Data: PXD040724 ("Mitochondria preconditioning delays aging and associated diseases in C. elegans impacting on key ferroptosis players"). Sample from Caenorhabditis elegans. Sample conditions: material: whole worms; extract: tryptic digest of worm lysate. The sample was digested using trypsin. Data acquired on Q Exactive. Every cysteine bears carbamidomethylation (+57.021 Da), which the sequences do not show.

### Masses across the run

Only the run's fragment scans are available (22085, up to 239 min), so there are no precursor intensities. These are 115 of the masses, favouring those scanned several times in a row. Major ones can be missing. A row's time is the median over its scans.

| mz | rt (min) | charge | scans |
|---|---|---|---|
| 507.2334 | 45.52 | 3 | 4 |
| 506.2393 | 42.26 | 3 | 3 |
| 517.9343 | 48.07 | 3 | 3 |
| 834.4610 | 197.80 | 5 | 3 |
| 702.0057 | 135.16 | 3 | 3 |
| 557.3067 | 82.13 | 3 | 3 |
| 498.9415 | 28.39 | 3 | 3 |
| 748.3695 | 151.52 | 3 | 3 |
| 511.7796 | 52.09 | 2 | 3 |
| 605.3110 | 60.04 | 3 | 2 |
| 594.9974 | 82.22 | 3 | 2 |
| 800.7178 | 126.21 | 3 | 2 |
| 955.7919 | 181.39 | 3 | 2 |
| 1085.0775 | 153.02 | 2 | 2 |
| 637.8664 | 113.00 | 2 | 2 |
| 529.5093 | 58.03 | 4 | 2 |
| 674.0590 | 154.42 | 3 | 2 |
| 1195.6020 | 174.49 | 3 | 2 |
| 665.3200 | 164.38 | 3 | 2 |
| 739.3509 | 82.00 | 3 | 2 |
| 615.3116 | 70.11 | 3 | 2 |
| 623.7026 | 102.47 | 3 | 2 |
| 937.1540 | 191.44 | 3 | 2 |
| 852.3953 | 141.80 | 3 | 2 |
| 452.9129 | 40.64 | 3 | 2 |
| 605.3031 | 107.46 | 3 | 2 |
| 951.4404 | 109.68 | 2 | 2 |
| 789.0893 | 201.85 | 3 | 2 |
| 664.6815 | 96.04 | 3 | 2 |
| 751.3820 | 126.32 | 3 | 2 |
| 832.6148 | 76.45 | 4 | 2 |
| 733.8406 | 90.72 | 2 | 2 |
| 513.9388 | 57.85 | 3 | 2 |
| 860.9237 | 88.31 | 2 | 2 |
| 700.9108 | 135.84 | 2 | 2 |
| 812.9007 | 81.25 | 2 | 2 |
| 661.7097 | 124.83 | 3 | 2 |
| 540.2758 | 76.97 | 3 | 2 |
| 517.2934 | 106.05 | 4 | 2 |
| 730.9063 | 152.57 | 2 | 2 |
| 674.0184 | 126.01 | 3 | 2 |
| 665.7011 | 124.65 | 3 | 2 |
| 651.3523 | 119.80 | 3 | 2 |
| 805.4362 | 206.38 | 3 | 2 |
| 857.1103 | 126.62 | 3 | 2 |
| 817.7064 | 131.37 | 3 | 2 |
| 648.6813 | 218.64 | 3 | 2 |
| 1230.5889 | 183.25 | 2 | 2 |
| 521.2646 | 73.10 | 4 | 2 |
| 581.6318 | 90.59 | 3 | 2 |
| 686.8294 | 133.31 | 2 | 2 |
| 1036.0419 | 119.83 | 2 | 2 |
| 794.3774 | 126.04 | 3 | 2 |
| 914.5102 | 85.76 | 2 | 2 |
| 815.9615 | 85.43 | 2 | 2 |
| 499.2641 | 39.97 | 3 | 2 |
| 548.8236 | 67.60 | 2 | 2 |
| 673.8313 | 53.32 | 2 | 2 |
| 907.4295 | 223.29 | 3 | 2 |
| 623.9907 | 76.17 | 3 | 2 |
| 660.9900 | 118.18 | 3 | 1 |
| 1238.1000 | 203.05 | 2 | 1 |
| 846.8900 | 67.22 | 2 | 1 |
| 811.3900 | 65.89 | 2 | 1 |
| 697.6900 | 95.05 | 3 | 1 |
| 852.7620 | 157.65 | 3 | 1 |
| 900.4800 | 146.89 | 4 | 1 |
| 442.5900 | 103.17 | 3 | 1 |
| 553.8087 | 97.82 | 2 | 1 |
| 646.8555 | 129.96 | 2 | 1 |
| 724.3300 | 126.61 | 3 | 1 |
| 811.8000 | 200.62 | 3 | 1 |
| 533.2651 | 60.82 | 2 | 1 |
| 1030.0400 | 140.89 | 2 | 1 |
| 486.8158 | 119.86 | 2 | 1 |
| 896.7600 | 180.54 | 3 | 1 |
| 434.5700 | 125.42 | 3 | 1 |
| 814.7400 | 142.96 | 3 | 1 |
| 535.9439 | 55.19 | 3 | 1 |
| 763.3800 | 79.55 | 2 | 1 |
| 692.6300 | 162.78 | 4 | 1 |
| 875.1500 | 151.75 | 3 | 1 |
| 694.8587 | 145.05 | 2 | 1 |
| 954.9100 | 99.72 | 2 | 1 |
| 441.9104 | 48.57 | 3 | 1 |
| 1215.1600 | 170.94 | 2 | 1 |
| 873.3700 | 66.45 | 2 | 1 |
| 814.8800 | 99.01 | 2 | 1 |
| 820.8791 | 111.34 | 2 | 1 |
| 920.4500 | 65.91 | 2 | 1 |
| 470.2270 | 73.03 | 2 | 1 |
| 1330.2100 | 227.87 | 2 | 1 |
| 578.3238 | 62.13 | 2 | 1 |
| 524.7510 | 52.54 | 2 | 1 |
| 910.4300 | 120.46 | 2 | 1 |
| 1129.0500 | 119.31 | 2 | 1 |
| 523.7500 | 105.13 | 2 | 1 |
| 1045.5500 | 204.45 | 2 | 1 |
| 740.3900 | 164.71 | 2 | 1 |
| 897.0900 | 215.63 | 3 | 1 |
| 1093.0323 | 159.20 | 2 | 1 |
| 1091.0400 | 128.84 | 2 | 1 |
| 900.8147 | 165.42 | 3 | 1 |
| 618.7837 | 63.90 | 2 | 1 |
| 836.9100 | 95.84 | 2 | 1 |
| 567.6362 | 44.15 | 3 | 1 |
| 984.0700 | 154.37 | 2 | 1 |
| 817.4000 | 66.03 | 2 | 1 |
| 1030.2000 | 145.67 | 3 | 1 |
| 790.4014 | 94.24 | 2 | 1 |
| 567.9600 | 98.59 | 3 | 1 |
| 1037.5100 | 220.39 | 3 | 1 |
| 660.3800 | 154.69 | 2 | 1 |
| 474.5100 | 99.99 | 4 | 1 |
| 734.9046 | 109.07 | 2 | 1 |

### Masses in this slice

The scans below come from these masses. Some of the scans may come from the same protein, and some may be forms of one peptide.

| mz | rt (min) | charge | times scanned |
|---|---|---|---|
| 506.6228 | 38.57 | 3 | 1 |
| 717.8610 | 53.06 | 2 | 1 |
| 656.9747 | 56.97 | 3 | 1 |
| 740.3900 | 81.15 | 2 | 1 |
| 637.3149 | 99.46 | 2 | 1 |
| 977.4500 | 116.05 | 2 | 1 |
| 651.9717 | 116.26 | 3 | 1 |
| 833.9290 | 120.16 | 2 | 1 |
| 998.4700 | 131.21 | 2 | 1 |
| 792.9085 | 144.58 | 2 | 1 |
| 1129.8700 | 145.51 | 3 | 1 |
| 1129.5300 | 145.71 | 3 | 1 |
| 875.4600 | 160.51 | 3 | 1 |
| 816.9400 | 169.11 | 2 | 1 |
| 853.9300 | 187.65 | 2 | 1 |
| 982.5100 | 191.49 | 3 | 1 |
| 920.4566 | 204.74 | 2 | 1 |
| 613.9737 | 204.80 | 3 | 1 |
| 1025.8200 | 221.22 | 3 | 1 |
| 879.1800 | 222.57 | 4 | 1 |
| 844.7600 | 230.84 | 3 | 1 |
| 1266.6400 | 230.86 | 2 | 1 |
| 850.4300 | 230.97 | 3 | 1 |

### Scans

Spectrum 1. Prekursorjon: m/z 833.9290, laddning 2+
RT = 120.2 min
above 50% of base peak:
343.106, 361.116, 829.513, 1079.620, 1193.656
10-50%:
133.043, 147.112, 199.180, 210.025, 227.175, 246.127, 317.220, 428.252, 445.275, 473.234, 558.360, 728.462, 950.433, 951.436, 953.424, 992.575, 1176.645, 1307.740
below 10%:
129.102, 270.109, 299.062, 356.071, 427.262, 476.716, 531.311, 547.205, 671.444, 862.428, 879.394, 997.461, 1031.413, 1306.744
Candidates, best first:
1. EACLNSYTGIIQGLK, almost certain, 99%
From: Importin N-terminal domain-containing protein (imb-1, Q9BIB8)
Assignments:
| m/z | ion |
|---|---|
| 147.112 | y1 |
| 317.220 | y3 |
| 445.275 | y4 |
| 558.360 | y5 |
| 671.444 | y6 |
| 728.462 | y7 |
| 829.513 | y8 |
| 992.575 | y9 |
| 1079.620 | y10 |
| 1193.656 | y11 |
| 1306.744 | y12 |
| 361.116 | b3 |
| 129.102 | y1-H2O |
| 428.252 | y4-NH3 |
| 531.311 | y10-H2O++ |
| 1176.645 | y11-NH3 |
| 343.106 | b3-H2O |
| 199.180 | internal-II-CO |
| 227.175 | internal-II |
| 133.043 | C(cam) immonium |
| 1307.740 | y12 M+1 |

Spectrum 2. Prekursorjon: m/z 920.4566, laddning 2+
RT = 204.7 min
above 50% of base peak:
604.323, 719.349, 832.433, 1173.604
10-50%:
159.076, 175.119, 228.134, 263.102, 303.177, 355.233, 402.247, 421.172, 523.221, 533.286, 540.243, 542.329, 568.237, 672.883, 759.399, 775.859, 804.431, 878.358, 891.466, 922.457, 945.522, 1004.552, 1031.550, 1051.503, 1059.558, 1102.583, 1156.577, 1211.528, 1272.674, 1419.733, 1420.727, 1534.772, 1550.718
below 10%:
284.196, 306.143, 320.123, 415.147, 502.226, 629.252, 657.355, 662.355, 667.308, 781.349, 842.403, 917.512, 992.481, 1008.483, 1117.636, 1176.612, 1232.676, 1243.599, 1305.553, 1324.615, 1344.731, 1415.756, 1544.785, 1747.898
Candidates, best first:
1. TGFDFVNNLIDAMVQR, almost certain, 99%
From: DUF19 domain-containing protein (CELE_T19B10.2, Q22562)
Assignments:
| m/z | ion |
|---|---|
| 175.119 | y1 |
| 303.177 | y2 |
| 402.247 | y3 |
| 533.286 | y4 |
| 604.323 | y5 |
| 719.349 | y6 |
| 832.433 | y7 |
| 945.522 | y8 |
| 1059.558 | y9 |
| 1173.604 | y10 |
| 1272.674 | y11 |
| 1419.733 | y12 |
| 1534.772 | y13 |
| 159.076 | b2 |
| 306.143 | b3 |
| 421.172 | b4 |
| 568.237 | b5 |
| 667.308 | b6 |
| 781.349 | b7 |
| 1008.483 | b9 |
| 1156.577 | y10-NH3 |
| 878.358 | b8-NH3 |
| 540.243 | a5 |
| 228.134 | internal-NL |
| 263.102 | internal-FD |
| 320.123 | internal-GFD |
| 1420.727 | y12 M+1 |

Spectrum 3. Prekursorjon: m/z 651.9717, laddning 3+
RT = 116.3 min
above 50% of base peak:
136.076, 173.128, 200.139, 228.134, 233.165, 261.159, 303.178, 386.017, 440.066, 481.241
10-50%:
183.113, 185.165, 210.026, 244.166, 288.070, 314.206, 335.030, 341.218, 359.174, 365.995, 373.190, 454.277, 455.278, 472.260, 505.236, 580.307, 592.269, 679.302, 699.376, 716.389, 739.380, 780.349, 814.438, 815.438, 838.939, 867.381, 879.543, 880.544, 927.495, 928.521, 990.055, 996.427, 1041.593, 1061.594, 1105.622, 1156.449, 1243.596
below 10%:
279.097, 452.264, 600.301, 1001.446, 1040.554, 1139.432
Candidates, best first:
1. NIIMQVVCESTSSSDQR, almost certain, 99%
From: Importin N-terminal domain-containing protein (imb-1, Q9BIB8)
Assignments:
| m/z | ion |
|---|---|
| 303.178 | y2 |
| 505.236 | y4 |
| 592.269 | y5 |
| 679.302 | y6 |
| 780.349 | y7 |
| 867.381 | y8 |
| 996.427 | y9 |
| 1156.449 | y10 |
| 228.134 | b2 |
| 341.218 | b3 |
| 472.260 | b4 |
| 1139.432 | y10-NH3 |
| 200.139 | a2 |
| 359.174 | internal-MQV |
| 373.190 | internal-IMQ |

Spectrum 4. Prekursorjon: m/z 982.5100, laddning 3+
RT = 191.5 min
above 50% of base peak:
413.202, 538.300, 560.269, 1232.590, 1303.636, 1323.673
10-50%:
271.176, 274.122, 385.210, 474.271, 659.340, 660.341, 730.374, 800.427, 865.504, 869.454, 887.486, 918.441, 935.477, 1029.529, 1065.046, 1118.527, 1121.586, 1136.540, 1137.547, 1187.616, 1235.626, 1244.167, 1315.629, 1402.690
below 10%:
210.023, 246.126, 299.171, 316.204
Candidates, best first:
1. AAGVCLMLAAQCVRDDIVNHVIPFFK as its M+1 isotope, about even, 60%
From: Importin N-terminal domain-containing protein (imb-1, Q9BIB8), if the peptide is right
Assignments:
| m/z | ion |
|---|---|
| 538.300 | y4 |
| 800.427 | y13++ |
| 1029.529 | y17++ |
| 1065.046 | y18++ |
| 1121.586 | y19++ |
| 1323.673 | y22++ |
| 299.171 | b4 |
| 271.176 | a4 |

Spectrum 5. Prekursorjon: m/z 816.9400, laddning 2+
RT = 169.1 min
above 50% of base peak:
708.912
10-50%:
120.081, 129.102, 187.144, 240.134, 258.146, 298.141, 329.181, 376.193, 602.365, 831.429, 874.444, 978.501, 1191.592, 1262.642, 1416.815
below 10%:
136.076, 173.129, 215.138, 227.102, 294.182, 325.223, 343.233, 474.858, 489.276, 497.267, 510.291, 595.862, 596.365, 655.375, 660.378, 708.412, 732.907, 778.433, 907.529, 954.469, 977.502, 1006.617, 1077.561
Candidates, best first:
1. IGSIANVFNDLLSGGR, almost certain, 99%
From: DUF19 domain-containing protein (CELE_T19B10.2, Q22562)
Assignments:
| m/z | ion |
|---|---|
| 376.193 | y4 |
| 489.276 | y5 |
| 602.365 | y6 |
| 831.429 | y8 |
| 978.501 | y9 |
| 1077.561 | y10 |
| 1191.592 | y11 |
| 1262.642 | y12 |
| 258.146 | b3 |
| 655.375 | b7 |
| 240.134 | b3-H2O |
| 329.181 | internal-GSIA |
| 120.081 | F immonium |

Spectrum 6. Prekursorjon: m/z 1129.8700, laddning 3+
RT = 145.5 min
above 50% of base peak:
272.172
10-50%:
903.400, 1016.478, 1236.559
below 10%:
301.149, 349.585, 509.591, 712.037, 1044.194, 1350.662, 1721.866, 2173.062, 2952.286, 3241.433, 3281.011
Candidates, best first:
1. SNVTESQSGEMLKESSLETLGYICQDIDPR as its M+1 isotope, about even, 55%
From: Importin N-terminal domain-containing protein (imb-1, Q9BIB8), if the peptide is right
Assignments:
| m/z | ion |
|---|---|
| 272.172 | y2 |
| 903.400 | y7 |
| 1016.478 | y8 |
| 1236.559 | y10 |
| 301.149 | b3 |

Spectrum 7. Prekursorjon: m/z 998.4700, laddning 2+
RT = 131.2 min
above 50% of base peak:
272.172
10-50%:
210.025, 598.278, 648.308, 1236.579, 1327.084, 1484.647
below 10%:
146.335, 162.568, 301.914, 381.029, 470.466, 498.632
Candidates, best first:
1. ESSLETLGYICQDIDPR, about even, 60%
From: Importin N-terminal domain-containing protein (imb-1, Q9BIB8), if the peptide is right
Assignments:
| m/z | ion |
|---|---|
| 272.172 | y2 |
| 1236.579 | y10 |
| 598.278 | y5-NH3 |

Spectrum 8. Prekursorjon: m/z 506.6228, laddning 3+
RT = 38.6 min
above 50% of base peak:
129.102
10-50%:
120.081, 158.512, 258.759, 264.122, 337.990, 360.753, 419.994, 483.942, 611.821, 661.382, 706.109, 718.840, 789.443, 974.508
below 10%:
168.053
Candidates, best first:
1. KVIADTTGAATTQLK, about even, 60%
From: DUF19 domain-containing protein (CELE_T19B10.2, Q22562), if the peptide is right
Assignments:
| m/z | ion |
|---|---|
| 661.382 | y6 |
| 789.443 | y8 |
| 129.102 | y1-H2O |
| 974.508 | y10-NH3 |

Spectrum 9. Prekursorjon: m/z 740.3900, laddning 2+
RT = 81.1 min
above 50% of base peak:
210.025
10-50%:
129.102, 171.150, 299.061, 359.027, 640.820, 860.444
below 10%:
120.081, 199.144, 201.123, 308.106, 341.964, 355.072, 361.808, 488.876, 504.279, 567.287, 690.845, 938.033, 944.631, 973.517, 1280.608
Candidates, best first: unidentified

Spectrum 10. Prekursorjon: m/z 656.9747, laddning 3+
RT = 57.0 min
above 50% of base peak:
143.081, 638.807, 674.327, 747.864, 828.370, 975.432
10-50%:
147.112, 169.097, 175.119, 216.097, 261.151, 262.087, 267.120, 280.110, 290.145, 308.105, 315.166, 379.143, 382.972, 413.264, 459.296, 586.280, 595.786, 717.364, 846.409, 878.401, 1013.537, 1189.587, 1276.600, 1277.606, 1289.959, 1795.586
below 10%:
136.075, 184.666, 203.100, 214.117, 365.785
Candidates, best first:
1. AAATCFASTIEEGNQKDR, almost certain, 99%
From: DUF19 domain-containing protein (CELE_T19B10.2, Q22562)
Assignments:
| m/z | ion |
|---|---|
| 175.119 | y1 |
| 290.145 | y2 |
| 717.364 | y6 |
| 846.409 | y7 |
| 975.432 | y8 |
| 1189.587 | y10 |
| 1276.600 | y11 |
| 638.807 | y11++ |
| 674.327 | y12++ |
| 747.864 | y13++ |
| 878.401 | y15++ |
| 143.081 | b2 |
| 214.117 | b3 |
| 315.166 | b4 |
| 586.280 | y10-H2O++ |
| 262.087 | internal-TC |
| 280.110 | internal-CF-CO |
| 308.105 | internal-CF |
| 379.143 | internal-CFA |
| 1277.606 | y11 M+1 |

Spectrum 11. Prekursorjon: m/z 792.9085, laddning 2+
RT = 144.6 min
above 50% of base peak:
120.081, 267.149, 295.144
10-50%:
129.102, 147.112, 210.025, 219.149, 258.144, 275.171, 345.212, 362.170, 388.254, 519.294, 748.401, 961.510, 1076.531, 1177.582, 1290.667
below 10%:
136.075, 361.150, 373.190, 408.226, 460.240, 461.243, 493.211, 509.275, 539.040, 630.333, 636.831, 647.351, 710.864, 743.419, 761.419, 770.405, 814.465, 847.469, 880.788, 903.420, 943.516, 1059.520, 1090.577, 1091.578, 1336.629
Candidates, best first:
1. FFLTDNVTQMLQK, almost certain, 99%
From: Importin N-terminal domain-containing protein (imb-1, Q9BIB8)
Assignments:
| m/z | ion |
|---|---|
| 147.112 | y1 |
| 275.171 | y2 |
| 388.254 | y3 |
| 519.294 | y4 |
| 647.351 | y5 |
| 748.401 | y6 |
| 847.469 | y7 |
| 961.510 | y8 |
| 1076.531 | y9 |
| 1177.582 | y10 |
| 1290.667 | y11 |
| 295.144 | b2 |
| 408.226 | b3 |
| 509.275 | b4 |
| 129.102 | y1-H2O |
| 258.144 | y2-NH3 |
| 1059.520 | y9-NH3 |
| 636.831 | y11-H2O++ |
| 710.864 | y12-NH3++ |
| 267.149 | a2 |
| 361.150 | internal-TQM |
| 373.190 | internal-QML |
| 120.081 | F immonium |

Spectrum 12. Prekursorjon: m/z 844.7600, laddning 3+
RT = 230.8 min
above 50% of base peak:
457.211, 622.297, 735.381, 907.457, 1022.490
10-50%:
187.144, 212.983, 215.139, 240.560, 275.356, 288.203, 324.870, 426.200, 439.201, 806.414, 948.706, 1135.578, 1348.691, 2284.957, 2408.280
Candidates, best first:
1. QMITPVNDWVNVIDTALSSCIR, highly likely, 90%
From: DUF19 domain-containing protein (CELE_T19B10.2, Q22562)
Assignments:
| m/z | ion |
|---|---|
| 288.203 | y2 |
| 622.297 | y5 |
| 735.381 | y6 |
| 806.414 | y7 |
| 907.457 | y8 |
| 1022.490 | y9 |
| 1135.578 | y10 |
| 1348.691 | y12 |
| 457.211 | b4-NH3 |
| 187.144 | internal-IT-CO |
| 215.139 | internal-IT |
| 426.200 | internal-PVND |

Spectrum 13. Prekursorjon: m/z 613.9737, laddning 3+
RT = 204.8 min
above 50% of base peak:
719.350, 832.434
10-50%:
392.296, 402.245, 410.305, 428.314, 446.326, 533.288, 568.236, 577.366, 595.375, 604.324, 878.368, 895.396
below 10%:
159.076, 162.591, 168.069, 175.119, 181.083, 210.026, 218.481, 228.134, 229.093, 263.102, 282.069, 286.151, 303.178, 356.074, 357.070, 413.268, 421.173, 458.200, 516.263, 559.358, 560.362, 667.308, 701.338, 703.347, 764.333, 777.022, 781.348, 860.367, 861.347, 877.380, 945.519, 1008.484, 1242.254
Same neutral mass as scan 2, at another charge and at about the same time. Recurring here: that scan's y1, y2, y3, y4, y5, y6, y7 and y8.
Candidates, best first:
1. TGFDFVNNLIDAMVQR, almost certain, 99%
From: DUF19 domain-containing protein (CELE_T19B10.2, Q22562)
Assignments:
| m/z | ion |
|---|---|
| 175.119 | y1 |
| 303.178 | y2 |
| 402.245 | y3 |
| 533.288 | y4 |
| 604.324 | y5 |
| 719.350 | y6 |
| 832.434 | y7 |
| 945.519 | y8 |
| 159.076 | b2 |
| 421.173 | b4 |
| 568.236 | b5 |
| 667.308 | b6 |
| 781.348 | b7 |
| 895.396 | b8 |
| 1008.484 | b9 |
| 286.151 | y2-NH3 |
| 516.263 | y4-NH3 |
| 701.338 | y6-H2O |
| 764.333 | b7-NH3 |
| 877.380 | b8-H2O |
| 878.368 | b8-NH3 |
| 228.134 | internal-NL |
| 229.093 | internal-NN |
| 263.102 | internal-FD |

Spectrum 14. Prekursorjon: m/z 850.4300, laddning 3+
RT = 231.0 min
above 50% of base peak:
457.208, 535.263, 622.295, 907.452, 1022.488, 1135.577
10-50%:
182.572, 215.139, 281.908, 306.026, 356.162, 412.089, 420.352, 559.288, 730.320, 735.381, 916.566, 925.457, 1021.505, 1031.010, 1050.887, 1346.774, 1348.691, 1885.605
Candidates, best first:
1. QMITPVNDW[Oxidation]VNVIDTALSSCIR as its M+1 isotope, about even, 40%
2. QM[Oxidation]ITPVNDWVNVIDTALSSCIR as its M+1 isotope, less likely, 35%
3. QMITP[Oxidation]VNDWVNVIDTALSSCIR as its M+1 isotope, less likely, 10%
From: DUF19 domain-containing protein (CELE_T19B10.2, Q22562)
Assignments (top candidate):
| m/z | ion |
|---|---|
| 535.263 | y4 |
| 622.295 | y5 |
| 735.381 | y6 |
| 907.452 | y8 |
| 1022.488 | y9 |
| 1135.577 | y10 |
| 1348.691 | y12 |
| 559.288 | y10-H2O++ |
| 356.162 | b3-NH3 |
| 457.208 | b4-NH3 |
| 215.139 | internal-IT |

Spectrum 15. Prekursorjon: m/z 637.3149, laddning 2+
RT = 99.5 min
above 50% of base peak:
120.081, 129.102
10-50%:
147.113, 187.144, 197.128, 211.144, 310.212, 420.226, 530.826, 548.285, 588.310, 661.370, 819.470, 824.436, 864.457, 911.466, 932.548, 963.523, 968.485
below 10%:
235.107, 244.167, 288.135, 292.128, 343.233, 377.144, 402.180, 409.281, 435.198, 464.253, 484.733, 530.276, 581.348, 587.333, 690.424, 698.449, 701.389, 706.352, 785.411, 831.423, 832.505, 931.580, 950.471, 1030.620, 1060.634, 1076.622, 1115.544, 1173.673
Candidates, best first:
1. ASFGSYLQCIK, almost certain, 99%
From: DUF19 domain-containing protein (CELE_T19B10.2, Q22562)
Assignments:
| m/z | ion |
|---|---|
| 147.113 | y1 |
| 420.226 | y3 |
| 548.285 | y4 |
| 661.370 | y5 |
| 824.436 | y6 |
| 911.466 | y7 |
| 968.485 | y8 |
| 1115.544 | y9 |
| 129.102 | y1-H2O |
| 530.276 | y4-H2O |
| 950.471 | y8-H2O |
| 288.135 | b3-H2O |
| 235.107 | internal-SF |
| 292.128 | internal-SFG |
| 402.180 | internal-LQC |
| 120.081 | F immonium |
Probable co-eluting peptide: LTKLELLSMVK (2+, m/z 637.89): b3 343.233, y4 464.253, y6 690.424, b6 698.449, y8 932.548

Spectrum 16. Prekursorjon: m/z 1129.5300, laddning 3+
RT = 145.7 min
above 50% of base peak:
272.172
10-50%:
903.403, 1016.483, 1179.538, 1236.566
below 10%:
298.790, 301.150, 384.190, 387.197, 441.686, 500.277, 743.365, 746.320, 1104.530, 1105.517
Candidates, best first:
1. SNVTESQSGEMLKESSLETLGYICQDIDPR, highly likely, 90%
From: Importin N-terminal domain-containing protein (imb-1, Q9BIB8)
Assignments:
| m/z | ion |
|---|---|
| 272.172 | y2 |
| 387.197 | y3 |
| 500.277 | y4 |
| 743.365 | y6 |
| 903.403 | y7 |
| 1016.483 | y8 |
| 1179.538 | y9 |
| 1236.566 | y10 |
| 301.150 | b3 |
| 746.320 | b7 |
| 1104.530 | b21++ |
| 384.190 | b4-H2O |

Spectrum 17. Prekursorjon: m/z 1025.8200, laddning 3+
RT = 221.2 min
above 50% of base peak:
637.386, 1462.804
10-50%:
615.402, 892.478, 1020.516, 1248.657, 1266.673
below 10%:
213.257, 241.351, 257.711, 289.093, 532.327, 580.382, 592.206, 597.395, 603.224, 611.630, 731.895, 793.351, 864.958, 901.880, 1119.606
Candidates, best first:
1. QAMDYIAAACQQDFPVFVQCLSMILR, highly likely, 90%
From: Importin N-terminal domain-containing protein (imb-1, Q9BIB8)
Assignments:
| m/z | ion |
|---|---|
| 532.327 | y4 |
| 892.478 | y7 |
| 1020.516 | y8 |
| 1119.606 | y9 |
| 1266.673 | y10 |
| 1462.804 | y12 |
| 731.895 | y12++ |
| 793.351 | b7 |
| 1248.657 | y10-H2O |
| 592.206 | b5-NH3 |

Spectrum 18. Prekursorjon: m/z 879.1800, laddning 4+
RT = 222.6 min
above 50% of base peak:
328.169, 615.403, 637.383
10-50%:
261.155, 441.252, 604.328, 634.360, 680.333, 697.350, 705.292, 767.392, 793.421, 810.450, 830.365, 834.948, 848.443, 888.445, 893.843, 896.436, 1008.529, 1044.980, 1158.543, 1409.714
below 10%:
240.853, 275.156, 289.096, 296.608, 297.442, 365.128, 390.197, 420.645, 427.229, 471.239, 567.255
Candidates, best first: none found

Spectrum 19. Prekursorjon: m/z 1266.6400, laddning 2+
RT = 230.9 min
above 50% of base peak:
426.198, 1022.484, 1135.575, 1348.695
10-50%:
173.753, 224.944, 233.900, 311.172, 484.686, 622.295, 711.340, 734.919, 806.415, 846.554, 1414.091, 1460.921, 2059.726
The same neutral mass as scan 12, in a different charge state and at about the same time. The peaks in common include that scan's y5, y7, y9, y10 and y12.
Candidates, best first:
1. QMITPVNDWVNVIDTALSSCIR, about even, 60%
From: DUF19 domain-containing protein (CELE_T19B10.2, Q22562), if the peptide is right
Assignments:
| m/z | ion |
|---|---|
| 622.295 | y5 |
| 806.415 | y7 |
| 1022.484 | y9 |
| 1135.575 | y10 |
| 1348.695 | y12 |
| 311.172 | internal-PVN |
| 426.198 | internal-PVND |
| 711.340 | internal-PVNDWV |

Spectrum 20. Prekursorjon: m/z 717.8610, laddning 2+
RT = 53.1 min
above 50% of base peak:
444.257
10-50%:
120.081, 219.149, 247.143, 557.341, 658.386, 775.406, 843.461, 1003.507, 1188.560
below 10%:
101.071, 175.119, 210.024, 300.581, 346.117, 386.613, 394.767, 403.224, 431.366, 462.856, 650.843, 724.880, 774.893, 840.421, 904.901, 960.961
Candidates, best first:
1. FVGQCGQTIPATR, almost certain, 99%
From: DUF19 domain-containing protein (CELE_T19B10.2, Q22562)
Assignments:
| m/z | ion |
|---|---|
| 175.119 | y1 |
| 444.257 | y4 |
| 557.341 | y5 |
| 658.386 | y6 |
| 843.461 | y8 |
| 1003.507 | y9 |
| 1188.560 | y11 |
| 247.143 | b2 |
| 219.149 | a2 |
| 346.117 | internal-GQC |
| 101.071 | Q immonium |
| 120.081 | F immonium |

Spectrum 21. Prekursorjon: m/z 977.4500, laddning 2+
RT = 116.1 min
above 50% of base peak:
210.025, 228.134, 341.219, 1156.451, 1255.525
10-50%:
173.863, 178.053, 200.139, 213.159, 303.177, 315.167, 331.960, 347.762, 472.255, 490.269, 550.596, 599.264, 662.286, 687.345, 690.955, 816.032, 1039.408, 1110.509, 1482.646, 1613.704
The same neutral mass as scan 3, in a different charge state and at about the same time. Recurring here: that scan's b2, b3, b4, y2 and y10.
Candidates, best first:
1. NIIMQVVCESTSSSDQR, highly likely, 90%
From: Importin N-terminal domain-containing protein (imb-1, Q9BIB8)
Assignments:
| m/z | ion |
|---|---|
| 303.177 | y2 |
| 1156.451 | y10 |
| 1255.525 | y11 |
| 1482.646 | y13 |
| 1613.704 | y14 |
| 228.134 | b2 |
| 341.219 | b3 |
| 472.255 | b4 |
| 200.139 | a2 |

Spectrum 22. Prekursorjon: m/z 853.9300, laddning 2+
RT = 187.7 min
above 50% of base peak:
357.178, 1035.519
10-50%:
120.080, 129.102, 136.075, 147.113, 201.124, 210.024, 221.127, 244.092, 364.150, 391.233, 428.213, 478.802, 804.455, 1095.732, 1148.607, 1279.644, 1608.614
Candidates, best first:
1. DLQAMLCATLQSVTR, highly likely, 90%
From: Importin N-terminal domain-containing protein (imb-1, Q9BIB8)
Assignments:
| m/z | ion |
|---|---|
| 804.455 | y7 |
| 1035.519 | y9 |
| 1148.607 | y10 |
| 1279.644 | y11 |
| 357.178 | b3 |
| 428.213 | b4 |
| 201.124 | a2 |

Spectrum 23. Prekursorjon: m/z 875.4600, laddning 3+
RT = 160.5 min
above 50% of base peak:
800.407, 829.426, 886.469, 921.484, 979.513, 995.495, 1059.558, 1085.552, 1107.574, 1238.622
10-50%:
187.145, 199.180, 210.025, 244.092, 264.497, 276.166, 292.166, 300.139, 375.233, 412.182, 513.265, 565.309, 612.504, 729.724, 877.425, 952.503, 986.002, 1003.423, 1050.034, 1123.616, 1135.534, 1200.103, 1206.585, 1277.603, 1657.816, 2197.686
Candidates, best first:
1. LLPMAQEALPAIVAAMCDKNVNVR, highly likely, 90%
From: Importin N-terminal domain-containing protein (imb-1, Q9BIB8)
Assignments:
| m/z | ion |
|---|---|
| 1135.534 | y9 |
| 1277.603 | y11 |
| 829.426 | y15++ |
| 921.484 | y17++ |
| 986.002 | y18++ |
| 1050.034 | y19++ |
| 1085.552 | y20++ |
| 199.180 | a2 |
Probable co-eluting peptide: GIQDVMQEAQYLVTR (2+, m/z 875.94): y2 276.166, y3 375.233, b5 513.265, y8 979.513, y9 1107.574

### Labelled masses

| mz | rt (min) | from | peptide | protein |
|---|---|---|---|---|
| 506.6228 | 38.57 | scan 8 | KVIADTTGAATTQLK (uncertain) | DUF19 domain-containing protein (Q22562), if the peptide is right |
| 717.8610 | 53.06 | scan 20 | FVGQCGQTIPATR | DUF19 domain-containing protein (Q22562) |
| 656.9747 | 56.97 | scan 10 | AAATCFASTIEEGNQKDR | DUF19 domain-containing protein (Q22562) |
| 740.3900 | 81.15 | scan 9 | unknown | - |
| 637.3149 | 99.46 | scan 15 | ASFGSYLQCIK | DUF19 domain-containing protein (Q22562) |
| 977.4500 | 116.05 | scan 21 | NIIMQVVCESTSSSDQR | imb-1 |
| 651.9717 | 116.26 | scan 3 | NIIMQVVCESTSSSDQR | imb-1 |
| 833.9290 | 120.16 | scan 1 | EACLNSYTGIIQGLK | imb-1 |
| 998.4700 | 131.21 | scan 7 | ESSLETLGYICQDIDPR (uncertain) | imb-1, if the peptide is right |
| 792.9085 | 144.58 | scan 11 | FFLTDNVTQMLQK | imb-1 |
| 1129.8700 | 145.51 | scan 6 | SNVTESQSGEMLKESSLETLGYICQDIDPR as its M+1 isotope (uncertain) | imb-1, if the peptide is right |
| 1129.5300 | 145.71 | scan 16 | SNVTESQSGEMLKESSLETLGYICQDIDPR | imb-1 |
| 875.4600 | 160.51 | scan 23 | LLPMAQEALPAIVAAMCDKNVNVR | imb-1 |
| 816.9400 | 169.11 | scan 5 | IGSIANVFNDLLSGGR | DUF19 domain-containing protein (Q22562) |
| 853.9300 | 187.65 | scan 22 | DLQAMLCATLQSVTR | imb-1 |
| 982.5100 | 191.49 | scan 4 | AAGVCLMLAAQCVRDDIVNHVIPFFK as its M+1 isotope (uncertain) | imb-1, if the peptide is right |
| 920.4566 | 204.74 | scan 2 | TGFDFVNNLIDAMVQR | DUF19 domain-containing protein (Q22562) |
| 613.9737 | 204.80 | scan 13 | TGFDFVNNLIDAMVQR | DUF19 domain-containing protein (Q22562) |
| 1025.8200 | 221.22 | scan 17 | QAMDYIAAACQQDFPVFVQCLSMILR | imb-1 |
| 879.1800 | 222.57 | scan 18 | unknown | - |
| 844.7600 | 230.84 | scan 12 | QMITPVNDWVNVIDTALSSCIR | DUF19 domain-containing protein (Q22562) |
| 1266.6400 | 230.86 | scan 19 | QMITPVNDWVNVIDTALSSCIR (uncertain) | DUF19 domain-containing protein (Q22562), if the peptide is right |
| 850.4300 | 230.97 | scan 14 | QMITPVNDW[Oxidation]VNVIDTALSSCIR as its M+1 isotope (site uncertain) | DUF19 domain-containing protein (Q22562) |

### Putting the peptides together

- Scans 1, 3, 11, 16, 17, 21, 22 and 23: 7 peptides of Importin N-terminal domain-containing protein (imb-1, Q9BIB8). These scans cover residues 26-51, 141-170, 222-238, 408-431, 587-601, 775-789 and 849-861 of its 896 residues. Scans 4, 6 and 7 may belong here too.
- Scans 2, 5, 10, 12, 13, 14, 15 and 20: 6 peptides of DUF19 domain-containing protein (CELE_T19B10.2, Q22562). These scans cover residues 27-37, 58-75, 219-231, 249-264, 284-305 and 340-355 of its 368 residues. Scans 8 and 19 may belong here too.